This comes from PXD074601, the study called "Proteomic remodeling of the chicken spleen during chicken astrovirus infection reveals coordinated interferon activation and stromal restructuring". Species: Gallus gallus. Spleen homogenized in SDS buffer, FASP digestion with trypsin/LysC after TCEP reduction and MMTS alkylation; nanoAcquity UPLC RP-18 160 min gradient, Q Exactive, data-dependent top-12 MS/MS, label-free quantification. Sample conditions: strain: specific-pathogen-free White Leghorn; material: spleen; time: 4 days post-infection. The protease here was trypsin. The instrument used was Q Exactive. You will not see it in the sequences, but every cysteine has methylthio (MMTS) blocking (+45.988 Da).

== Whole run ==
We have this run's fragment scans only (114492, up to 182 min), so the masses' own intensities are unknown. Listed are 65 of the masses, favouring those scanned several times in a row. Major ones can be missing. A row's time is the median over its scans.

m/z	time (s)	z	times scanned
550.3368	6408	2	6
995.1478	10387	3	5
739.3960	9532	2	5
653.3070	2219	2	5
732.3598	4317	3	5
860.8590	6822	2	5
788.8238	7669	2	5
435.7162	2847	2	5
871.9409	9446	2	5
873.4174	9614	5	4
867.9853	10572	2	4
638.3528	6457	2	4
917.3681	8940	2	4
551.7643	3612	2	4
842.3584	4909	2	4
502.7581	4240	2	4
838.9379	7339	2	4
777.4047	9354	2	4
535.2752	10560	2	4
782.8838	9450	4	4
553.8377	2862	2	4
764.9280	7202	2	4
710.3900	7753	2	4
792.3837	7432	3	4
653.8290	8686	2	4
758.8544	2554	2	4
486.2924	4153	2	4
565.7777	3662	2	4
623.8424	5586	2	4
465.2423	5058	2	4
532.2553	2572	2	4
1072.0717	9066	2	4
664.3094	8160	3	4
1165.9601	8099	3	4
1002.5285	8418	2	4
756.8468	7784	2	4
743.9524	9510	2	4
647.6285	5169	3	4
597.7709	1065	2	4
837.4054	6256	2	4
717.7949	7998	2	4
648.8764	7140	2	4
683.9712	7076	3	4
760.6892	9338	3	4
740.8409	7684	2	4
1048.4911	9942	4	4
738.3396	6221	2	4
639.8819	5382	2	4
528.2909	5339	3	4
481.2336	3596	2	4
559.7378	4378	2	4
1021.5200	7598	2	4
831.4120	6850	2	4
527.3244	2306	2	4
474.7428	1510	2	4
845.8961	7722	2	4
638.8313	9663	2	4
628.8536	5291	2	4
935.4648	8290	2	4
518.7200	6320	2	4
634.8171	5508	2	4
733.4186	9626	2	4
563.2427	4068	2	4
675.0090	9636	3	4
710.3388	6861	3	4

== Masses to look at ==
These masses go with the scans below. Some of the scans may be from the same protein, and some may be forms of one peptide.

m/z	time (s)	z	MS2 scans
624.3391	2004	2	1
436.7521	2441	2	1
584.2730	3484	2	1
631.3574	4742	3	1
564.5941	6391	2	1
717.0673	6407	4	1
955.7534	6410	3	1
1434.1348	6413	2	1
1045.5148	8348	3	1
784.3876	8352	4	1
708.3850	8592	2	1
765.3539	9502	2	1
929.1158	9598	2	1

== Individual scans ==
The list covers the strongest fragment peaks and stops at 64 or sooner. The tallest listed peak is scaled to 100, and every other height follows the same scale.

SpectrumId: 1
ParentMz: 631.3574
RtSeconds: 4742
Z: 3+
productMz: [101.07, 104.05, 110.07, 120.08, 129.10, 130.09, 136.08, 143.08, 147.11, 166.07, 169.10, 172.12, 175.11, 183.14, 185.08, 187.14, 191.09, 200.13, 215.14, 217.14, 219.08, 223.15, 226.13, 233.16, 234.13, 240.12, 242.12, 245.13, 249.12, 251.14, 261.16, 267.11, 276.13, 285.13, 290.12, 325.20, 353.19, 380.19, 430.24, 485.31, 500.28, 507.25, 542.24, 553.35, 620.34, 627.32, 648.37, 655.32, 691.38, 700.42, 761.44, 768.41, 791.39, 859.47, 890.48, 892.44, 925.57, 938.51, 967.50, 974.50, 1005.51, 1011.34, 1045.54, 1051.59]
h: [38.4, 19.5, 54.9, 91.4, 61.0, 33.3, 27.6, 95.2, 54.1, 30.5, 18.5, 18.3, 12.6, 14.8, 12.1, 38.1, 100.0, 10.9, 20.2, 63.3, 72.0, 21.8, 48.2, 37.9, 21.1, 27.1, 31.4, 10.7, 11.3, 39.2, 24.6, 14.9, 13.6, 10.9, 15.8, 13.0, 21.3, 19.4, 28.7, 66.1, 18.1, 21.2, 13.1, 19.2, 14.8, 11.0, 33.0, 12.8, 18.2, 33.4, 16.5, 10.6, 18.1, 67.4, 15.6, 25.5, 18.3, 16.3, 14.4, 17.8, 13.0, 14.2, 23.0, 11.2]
Peaks accounted for: H immonium 110.07 | F immonium 120.08 | y1-NH3+ 130.09 | y1+ 147.11 | b2+ 276.13 | b4+ 542.24 | a5+ 627.32 | b5+ 655.32 | y6+ 700.42 | b6+ 768.41 | y8+ 925.57 | b8+ 967.50
Sequence: FQEHIIQAPKPLETIK (prob. 90%)

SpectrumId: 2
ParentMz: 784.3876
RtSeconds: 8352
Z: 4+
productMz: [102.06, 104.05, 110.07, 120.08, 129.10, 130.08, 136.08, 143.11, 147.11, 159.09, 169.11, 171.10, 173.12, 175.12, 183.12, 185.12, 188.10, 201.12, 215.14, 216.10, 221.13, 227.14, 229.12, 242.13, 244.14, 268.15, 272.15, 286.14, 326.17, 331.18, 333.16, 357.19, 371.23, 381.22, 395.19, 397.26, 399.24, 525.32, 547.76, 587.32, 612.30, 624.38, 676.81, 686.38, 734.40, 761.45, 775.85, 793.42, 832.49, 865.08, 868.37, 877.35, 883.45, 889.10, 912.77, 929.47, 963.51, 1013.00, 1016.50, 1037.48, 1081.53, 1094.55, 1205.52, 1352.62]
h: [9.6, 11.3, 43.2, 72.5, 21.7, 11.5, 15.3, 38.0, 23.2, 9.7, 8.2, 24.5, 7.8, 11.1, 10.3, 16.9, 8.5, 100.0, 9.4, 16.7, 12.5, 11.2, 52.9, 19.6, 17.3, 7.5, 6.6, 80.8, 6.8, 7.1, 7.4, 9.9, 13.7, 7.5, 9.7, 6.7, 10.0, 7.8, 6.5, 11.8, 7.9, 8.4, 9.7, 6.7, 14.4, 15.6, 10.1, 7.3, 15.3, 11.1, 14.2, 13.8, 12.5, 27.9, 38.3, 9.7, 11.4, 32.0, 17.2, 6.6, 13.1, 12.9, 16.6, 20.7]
Peaks accounted for: E immonium 102.06 | M immonium 104.05 | H immonium 110.07 | F immonium 120.08 | y1+ 147.11 | a2+ 201.12 | b2+ 229.12 | b3+ 286.14 | PEV internal 326.17 | y6++ 381.22 | y3+ 397.26 | y4+ 525.32 | y10++ 612.30 | y5+ 624.38 | y6+ 761.45 | y7+ 832.49 | y23+++ 889.10 | y24+++ 912.77 | y8+ 963.51 | y17++ 1013.00 | y18++ 1081.53 | y9+ 1094.55 | y11+ 1352.62
Sequence: DLGIAATTTEHPEVFTVEEMMAHVQHLK (prob. 99%)

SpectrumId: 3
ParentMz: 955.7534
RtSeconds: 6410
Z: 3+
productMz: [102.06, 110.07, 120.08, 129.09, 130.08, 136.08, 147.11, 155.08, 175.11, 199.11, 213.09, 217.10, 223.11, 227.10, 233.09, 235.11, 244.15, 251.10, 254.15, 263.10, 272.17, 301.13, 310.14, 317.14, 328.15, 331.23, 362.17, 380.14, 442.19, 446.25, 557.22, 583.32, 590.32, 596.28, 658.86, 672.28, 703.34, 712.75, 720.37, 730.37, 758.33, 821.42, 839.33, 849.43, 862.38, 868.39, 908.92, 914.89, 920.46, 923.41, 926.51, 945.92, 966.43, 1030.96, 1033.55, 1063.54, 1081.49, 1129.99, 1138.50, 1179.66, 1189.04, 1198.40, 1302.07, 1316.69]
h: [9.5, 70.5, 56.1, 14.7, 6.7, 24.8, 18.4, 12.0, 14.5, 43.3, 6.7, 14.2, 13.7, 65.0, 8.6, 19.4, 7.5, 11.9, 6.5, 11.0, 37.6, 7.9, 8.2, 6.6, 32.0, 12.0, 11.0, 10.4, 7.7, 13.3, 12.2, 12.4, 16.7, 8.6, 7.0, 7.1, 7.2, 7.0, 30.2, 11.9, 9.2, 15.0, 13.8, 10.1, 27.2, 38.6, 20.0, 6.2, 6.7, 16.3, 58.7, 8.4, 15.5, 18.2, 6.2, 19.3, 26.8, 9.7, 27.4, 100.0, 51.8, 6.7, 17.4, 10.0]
Peaks accounted for: E immonium 102.06 | H immonium 110.07 | F immonium 120.08 | Y immonium 136.08 | y1+ 147.11 | PG internal 155.08 | PE-CO internal 199.11 | DP internal 213.09 | PE internal 227.10 | a2+ 235.11 | PGV internal 254.15 | b2+ 263.10 | YH internal 301.13 | PET-H2O internal 310.14 | TNT internal 317.14 | PET internal 328.15 | y3+ 331.23 | PETN internal 442.19 | y5+ 583.32 | PVFHD internal 596.28 | y12++ 658.86 | PETNTE internal 672.28 | y16++ 908.92 | y8+ 926.51 | y17++ 966.43 | y18++ 1030.96 | y19++ 1081.49 | y20-NH3++ 1129.99 | y20++ 1138.50 | y11+ 1179.66 | y21++ 1189.04 | y23++ 1302.07 | y12+ 1316.69
Sequence: FDPETNTEDSCTYHPGVPVFHDALK (prob. 99%)

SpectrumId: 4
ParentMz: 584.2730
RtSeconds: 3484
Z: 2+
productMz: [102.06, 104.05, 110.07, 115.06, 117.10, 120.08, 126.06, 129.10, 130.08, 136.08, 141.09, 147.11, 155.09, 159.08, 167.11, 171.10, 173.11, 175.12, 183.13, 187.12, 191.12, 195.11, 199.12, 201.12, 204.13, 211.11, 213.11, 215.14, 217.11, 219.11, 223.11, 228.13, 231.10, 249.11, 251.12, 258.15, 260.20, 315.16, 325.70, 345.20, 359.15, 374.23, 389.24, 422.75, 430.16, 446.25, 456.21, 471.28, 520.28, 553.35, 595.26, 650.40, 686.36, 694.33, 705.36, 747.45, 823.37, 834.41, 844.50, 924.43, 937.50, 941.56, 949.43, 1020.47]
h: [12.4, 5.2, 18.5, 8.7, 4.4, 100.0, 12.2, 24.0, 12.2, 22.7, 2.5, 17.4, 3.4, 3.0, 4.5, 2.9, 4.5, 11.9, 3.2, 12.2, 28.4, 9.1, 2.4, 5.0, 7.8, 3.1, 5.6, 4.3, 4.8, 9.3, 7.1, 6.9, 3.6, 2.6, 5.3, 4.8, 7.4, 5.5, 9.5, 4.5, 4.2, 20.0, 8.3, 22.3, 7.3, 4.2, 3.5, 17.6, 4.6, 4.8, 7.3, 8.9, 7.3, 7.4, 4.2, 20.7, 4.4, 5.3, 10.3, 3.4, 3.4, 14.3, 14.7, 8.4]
Peaks accounted for: E immonium 102.06 | M immonium 104.05 | F immonium 120.08 | y1+ 147.11 | a2+ 191.12 | b2+ 219.11 | y2-H2O+ 258.15 | y3+ 389.24 | ADEN internal 430.16 | y4+ 520.28 | y6+ 705.36 | y7+ 834.41 | y8+ 949.43 | y9+ 1020.47
Sequence: FADENAMLEK (prob. 99%)

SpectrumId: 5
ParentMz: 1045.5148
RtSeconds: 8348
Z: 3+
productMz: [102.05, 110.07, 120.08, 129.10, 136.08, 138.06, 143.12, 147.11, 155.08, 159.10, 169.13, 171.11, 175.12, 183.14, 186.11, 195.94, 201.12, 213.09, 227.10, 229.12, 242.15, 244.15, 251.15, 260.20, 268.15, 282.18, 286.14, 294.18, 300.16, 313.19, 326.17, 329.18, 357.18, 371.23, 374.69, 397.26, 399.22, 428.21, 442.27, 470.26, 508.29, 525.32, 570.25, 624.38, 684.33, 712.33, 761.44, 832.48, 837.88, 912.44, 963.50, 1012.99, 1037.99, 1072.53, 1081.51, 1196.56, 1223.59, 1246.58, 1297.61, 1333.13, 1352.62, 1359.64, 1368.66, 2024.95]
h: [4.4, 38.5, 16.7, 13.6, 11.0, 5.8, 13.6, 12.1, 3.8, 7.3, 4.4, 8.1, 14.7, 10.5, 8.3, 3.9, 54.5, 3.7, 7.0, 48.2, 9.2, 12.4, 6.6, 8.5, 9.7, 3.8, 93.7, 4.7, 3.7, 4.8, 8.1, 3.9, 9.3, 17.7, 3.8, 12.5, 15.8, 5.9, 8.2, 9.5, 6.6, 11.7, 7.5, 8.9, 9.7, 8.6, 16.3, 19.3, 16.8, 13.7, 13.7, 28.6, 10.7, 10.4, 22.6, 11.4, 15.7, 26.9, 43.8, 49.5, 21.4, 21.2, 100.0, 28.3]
The same neutral mass as scan 2, in a different charge state and at about the same time. Recurring here: that scan's y4+, y5+, y6+, y7+, y8+, y11+, y17++ and y18++.
Peaks accounted for: E immonium 102.05 | H immonium 110.07 | F immonium 120.08 | y1-H2O+ 129.10 | LG-CO internal 143.12 | y1+ 147.11 | LG internal 171.11 | a2+ 201.12 | PE internal 227.10 | GIA internal 242.15 | HL internal 251.15 | y2+ 260.20 | b3+ 286.14 | GIAA internal 313.19 | PEV internal 326.17 | a4+ 371.23 | y3+ 397.26 | b4+ 399.22 | b5+ 470.26 | y4-NH3+ 508.29 | y4+ 525.32 | y5+ 624.38 | y6+ 761.44 | y7+ 832.48 | y8+ 963.50 | y17++ 1012.99 | y18-H2O++ 1072.53 | y18++ 1081.51 | y20++ 1196.56 | y10+ 1223.59 | y22++ 1297.61 | y23++ 1333.13 | y11+ 1352.62 | y24-H2O++ 1359.64 | y24++ 1368.66
Sequence: DLGIAATTTEHPEVFTVEEMMAHVQHLK (prob. 99%)

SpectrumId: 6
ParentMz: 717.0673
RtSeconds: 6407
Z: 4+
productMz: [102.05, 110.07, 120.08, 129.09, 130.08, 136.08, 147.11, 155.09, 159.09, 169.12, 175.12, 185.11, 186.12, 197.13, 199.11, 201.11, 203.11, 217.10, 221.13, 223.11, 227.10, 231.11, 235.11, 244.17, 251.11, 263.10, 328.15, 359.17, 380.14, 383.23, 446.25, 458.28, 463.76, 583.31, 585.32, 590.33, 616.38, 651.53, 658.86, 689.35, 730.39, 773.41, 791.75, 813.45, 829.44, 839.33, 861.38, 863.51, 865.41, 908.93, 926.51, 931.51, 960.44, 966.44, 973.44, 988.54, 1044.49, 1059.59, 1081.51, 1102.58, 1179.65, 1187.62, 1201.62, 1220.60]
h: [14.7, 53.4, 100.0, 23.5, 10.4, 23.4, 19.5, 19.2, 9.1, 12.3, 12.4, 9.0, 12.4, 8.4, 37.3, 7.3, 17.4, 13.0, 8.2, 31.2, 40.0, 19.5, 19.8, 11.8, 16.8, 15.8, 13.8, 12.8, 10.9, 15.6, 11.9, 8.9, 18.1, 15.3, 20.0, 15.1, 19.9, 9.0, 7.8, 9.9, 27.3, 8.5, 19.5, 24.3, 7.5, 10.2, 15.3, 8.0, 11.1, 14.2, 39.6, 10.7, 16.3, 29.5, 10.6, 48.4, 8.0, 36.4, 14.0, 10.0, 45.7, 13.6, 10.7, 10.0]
Same neutral mass as scan 3, in a different charge state and at about the same time. The peaks in common include that scan's b2+, y1+, y5+, y8+, y11+, y12++, y16++ and y17++.
Peaks accounted for: E immonium 102.05 | H immonium 110.07 | F immonium 120.08 | Y immonium 136.08 | y1+ 147.11 | a2+ 235.11 | b2+ 263.10 | PET internal 328.15 | y8++ 463.76 | y5+ 583.31 | y11++ 590.33 | y12++ 658.86 | y6+ 730.39 | y15++ 865.41 | y16++ 908.93 | y8+ 926.51 | y17++ 966.44 | y11+ 1179.65
Sequence: FDPETNTEDSCTYHPGVPVFHDALK (prob. 99%)

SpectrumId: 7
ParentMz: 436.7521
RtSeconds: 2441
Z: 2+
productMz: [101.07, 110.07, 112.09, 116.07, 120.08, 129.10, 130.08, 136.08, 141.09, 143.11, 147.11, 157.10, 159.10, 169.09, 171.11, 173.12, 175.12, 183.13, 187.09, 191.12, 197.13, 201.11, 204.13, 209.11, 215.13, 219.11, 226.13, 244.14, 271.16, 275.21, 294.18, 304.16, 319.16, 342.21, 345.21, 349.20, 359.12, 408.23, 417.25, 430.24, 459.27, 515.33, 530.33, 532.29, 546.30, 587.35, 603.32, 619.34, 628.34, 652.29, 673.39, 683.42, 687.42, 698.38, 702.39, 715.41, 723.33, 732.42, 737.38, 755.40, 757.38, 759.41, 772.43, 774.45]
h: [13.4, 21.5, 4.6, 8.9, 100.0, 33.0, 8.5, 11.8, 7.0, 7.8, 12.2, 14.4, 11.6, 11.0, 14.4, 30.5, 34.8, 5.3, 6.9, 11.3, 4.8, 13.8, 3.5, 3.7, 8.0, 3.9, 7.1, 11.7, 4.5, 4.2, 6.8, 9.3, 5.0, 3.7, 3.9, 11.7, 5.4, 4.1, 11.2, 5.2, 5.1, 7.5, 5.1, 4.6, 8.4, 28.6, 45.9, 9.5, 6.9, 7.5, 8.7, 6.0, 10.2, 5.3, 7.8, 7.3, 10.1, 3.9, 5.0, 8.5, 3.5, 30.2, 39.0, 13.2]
Peaks accounted for: R-NH3 immonium 112.09 | y1+ 175.12 | y4+ 459.27 | y5+ 546.30 | y6+ 603.32 | b8+ 698.38 | y7+ 702.39 | y8+ 759.41
Sequence: LGVGSGNLR (prob. 99%)

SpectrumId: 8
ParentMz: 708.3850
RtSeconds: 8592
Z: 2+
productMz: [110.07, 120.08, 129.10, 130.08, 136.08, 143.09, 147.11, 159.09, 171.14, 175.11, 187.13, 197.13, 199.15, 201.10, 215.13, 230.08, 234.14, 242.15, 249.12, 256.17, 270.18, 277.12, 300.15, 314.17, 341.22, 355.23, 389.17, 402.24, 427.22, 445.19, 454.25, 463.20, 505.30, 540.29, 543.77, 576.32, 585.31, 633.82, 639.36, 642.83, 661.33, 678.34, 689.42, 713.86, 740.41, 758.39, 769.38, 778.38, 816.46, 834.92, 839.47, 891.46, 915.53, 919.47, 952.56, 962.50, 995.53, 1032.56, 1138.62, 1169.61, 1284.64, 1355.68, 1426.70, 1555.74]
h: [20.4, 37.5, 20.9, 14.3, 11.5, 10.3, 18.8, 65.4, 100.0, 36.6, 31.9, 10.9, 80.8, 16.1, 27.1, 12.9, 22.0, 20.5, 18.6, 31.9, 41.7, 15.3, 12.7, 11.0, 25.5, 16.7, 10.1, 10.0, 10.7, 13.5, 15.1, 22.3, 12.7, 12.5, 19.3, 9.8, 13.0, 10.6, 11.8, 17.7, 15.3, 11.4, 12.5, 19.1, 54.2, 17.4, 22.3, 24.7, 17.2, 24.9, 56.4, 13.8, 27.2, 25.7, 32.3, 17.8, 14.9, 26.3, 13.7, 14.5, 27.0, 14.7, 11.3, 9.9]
Peaks accounted for: H immonium 110.07 | F immonium 120.08 | W immonium 159.09 | a2+ 249.12 | b2+ 277.12 | b3-H2O+ 445.19 | b3+ 463.20 | y4+ 540.29 | y6+ 740.41 | b6-H2O+ 758.39 | y7+ 839.47 | y8+ 952.56
Sequence: EFWLVTVLHDR isolated at M+1 (prob. 90%)

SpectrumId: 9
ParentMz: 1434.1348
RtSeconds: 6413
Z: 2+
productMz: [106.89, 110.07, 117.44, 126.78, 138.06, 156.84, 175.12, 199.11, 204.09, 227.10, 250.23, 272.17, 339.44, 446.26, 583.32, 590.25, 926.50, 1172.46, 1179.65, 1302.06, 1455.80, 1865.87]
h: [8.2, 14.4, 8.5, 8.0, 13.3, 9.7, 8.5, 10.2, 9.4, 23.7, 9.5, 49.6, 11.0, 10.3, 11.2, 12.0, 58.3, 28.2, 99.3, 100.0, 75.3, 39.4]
Peaks accounted for: H immonium 110.07 | PE-CO internal 199.11 | PE internal 227.10 | y4+ 446.26 | y5+ 583.32 | b5+ 590.25 | y8+ 926.50 | y11+ 1179.65 | y23++ 1302.06
Sequence: FDPETNTEDSCTYHPGVPVFHDALK isolated at M+2 (prob. 90%)

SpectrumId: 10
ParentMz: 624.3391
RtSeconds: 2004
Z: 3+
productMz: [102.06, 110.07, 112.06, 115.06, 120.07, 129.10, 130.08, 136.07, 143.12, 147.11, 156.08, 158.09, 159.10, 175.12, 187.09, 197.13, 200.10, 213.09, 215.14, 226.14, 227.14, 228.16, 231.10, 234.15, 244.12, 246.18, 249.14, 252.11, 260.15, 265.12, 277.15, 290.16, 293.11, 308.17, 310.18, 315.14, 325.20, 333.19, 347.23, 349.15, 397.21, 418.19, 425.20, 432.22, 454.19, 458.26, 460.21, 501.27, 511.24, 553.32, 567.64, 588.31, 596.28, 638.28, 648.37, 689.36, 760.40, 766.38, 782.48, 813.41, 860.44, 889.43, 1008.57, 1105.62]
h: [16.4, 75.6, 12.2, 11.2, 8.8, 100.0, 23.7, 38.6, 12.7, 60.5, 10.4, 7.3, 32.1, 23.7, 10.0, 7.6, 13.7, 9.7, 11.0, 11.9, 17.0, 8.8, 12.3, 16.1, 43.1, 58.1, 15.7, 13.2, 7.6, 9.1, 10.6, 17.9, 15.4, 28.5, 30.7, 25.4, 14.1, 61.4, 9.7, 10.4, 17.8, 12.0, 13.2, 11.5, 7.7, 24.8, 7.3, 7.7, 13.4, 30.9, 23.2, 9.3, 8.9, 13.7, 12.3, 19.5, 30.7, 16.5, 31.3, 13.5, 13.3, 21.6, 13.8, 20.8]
Peaks accounted for: E immonium 102.06 | H immonium 110.07 | y1-H2O+ 129.10 | a2+ 143.12 | y1+ 147.11 | y2+ 246.18 | b3-H2O+ 290.16 | b3+ 308.17 | b8++ 432.22 | y4+ 458.26 | y10++ 553.32 | y15+++ 567.64 | b6+ 638.28 | PPEPVK internal 648.37 | b7+ 766.38 | y7+ 782.48 | b15++ 813.41 | y9+ 1008.57 | y10+ 1105.62
Sequence: GLHNSEKPPEPVKPDVK (prob. 99%)

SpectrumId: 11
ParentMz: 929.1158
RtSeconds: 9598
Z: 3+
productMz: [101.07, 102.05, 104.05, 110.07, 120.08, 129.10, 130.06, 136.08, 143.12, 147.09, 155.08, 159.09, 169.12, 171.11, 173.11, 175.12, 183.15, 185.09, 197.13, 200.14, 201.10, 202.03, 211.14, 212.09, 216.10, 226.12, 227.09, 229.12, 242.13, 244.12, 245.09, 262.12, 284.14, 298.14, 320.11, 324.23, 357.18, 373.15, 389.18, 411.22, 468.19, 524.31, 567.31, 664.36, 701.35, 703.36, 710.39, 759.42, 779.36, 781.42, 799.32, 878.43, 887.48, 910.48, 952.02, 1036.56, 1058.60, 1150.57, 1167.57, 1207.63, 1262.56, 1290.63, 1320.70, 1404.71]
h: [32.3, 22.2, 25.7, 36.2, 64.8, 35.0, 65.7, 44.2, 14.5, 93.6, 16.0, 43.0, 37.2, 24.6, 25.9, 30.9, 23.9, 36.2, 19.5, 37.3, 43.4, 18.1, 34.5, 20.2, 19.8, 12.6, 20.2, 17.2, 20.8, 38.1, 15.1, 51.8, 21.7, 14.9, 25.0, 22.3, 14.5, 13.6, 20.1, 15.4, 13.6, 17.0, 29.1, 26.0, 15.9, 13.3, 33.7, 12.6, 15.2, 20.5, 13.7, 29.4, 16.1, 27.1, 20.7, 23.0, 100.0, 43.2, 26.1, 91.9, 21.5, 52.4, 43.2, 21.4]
Peaks accounted for: Q immonium 101.07 | E immonium 102.05 | W immonium 159.09 | b3+ 298.14 | b4+ 411.22 | b5+ 524.31 | b6+ 710.39 | b7+ 781.42
Sequence: AEPLLWASLELPVSNTQQTNENSDQ isolated at M+1 (prob. 55%)

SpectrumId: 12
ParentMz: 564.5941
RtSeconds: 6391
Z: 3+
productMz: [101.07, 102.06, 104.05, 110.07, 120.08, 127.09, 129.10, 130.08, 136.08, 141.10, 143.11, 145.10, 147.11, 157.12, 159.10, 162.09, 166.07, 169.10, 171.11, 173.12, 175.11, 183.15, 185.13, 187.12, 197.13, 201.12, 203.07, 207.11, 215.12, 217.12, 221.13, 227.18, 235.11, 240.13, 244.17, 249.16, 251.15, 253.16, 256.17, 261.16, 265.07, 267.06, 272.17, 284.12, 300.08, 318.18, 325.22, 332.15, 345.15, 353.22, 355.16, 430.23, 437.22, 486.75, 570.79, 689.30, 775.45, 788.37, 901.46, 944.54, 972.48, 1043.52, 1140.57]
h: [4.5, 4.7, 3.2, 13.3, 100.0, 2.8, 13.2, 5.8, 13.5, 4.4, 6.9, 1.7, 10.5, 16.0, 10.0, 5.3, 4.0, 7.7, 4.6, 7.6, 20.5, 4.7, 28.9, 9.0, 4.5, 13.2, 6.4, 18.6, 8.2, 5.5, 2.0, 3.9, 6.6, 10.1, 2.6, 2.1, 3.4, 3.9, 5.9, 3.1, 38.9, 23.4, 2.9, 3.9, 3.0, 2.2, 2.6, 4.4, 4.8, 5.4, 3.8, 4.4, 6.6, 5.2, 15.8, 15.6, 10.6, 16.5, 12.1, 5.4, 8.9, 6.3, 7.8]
Peaks accounted for: H immonium 110.07 | F immonium 120.08 | a2+ 207.11 | b2+ 235.11 | PAA internal 240.13 | AAI internal 256.17 | DPA internal 284.12 | y5++ 345.15 | PAAI internal 353.22 | y3+ 437.22 | y8++ 486.75 | y10++ 570.79 | y5+ 689.30 | y6+ 788.37 | y7+ 901.46 | y8+ 972.48 | y9+ 1043.52 | y10+ 1140.57
Sequence: FSDSDPAAIVHDFDR (prob. 99%)

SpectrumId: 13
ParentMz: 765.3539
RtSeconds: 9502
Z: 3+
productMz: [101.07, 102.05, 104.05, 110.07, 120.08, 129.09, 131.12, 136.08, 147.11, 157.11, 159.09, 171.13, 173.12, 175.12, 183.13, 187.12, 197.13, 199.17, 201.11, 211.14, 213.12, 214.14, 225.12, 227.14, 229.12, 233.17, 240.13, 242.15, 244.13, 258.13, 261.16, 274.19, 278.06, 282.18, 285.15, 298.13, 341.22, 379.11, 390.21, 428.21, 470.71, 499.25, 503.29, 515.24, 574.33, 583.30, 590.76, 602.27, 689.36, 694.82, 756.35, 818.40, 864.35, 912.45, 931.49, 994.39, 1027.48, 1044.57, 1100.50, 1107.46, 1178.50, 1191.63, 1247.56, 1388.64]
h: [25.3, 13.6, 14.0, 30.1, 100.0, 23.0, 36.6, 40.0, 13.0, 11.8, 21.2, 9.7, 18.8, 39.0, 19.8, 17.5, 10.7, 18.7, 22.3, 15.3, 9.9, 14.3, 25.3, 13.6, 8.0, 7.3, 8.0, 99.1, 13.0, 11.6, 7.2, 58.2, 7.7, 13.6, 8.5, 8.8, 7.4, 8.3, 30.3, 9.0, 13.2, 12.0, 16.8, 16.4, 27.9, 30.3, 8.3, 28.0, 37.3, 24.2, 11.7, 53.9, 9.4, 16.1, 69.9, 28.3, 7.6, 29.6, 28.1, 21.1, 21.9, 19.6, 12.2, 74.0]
Peaks accounted for: Q immonium 101.07 | H immonium 110.07 | F immonium 120.08 | y1+ 175.12 | b2-NH3+ 225.12 | b2+ 242.15 | y2+ 274.19 | GCA internal 278.06 | PLA internal 282.18 | QVG internal 285.15 | b3+ 341.22 | GCAT internal 379.11 | y5+ 583.30 | y12++ 694.82 | y8+ 994.39 | y9+ 1107.46 | y10+ 1178.50 | y12+ 1388.64
Sequence: LQVGQGCATPLALFCDHGDVR isolated at M+2 (prob. 90%)

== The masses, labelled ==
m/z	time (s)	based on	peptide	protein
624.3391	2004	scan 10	GLHNSEKPPEPVKPDVK	CHORDC1
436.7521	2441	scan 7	LGVGSGNLR	PRORSD1P
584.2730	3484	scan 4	FADENAMLEK	PRORSD1P
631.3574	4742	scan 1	FQEHIIQAPKPLETIK	CHORDC1
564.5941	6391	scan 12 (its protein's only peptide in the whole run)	FSDSDPAAIVHDFDR	Integral membrane protein 2 (Q5F3H7) (rests on one peptide)
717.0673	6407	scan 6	FDPETNTEDSCTYHPGVPVFHDALK	CHORDC1
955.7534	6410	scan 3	FDPETNTEDSCTYHPGVPVFHDALK	CHORDC1
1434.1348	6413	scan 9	FDPETNTEDSCTYHPGVPVFHDALK isolated at M+2	CHORDC1
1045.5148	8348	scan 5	DLGIAATTTEHPEVFTVEEMMAHVQHLK	PRORSD1P
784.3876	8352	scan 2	DLGIAATTTEHPEVFTVEEMMAHVQHLK	PRORSD1P
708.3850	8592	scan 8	EFWLVTVLHDR isolated at M+1	PRORSD1P
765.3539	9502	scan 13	LQVGQGCATPLALFCDHGDVR isolated at M+2	PRORSD1P
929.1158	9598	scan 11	AEPLLWASLELPVSNTQQTNENSDQ isolated at M+1 (uncertain)	CHORDC1, if the peptide is right

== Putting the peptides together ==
- Scans 1, 3, 6, 9 and 10: 3 peptides of Cysteine and histidine-rich domain-containing protein 1 (CHORDC1, Q5ZML4). These scans cover residues 14-38, 62-78 and 93-108 of its 331 residues. Scan 11 may belong here too.
- Scans 2, 4, 5, 7, 8 and 13: 5 peptides of PrdX deacylase domain-containing protein 1 (PRORSD1P, A0A8V0YXW9). These scans cover residues 73-100, 116-126 and 137-176 of its 230 residues.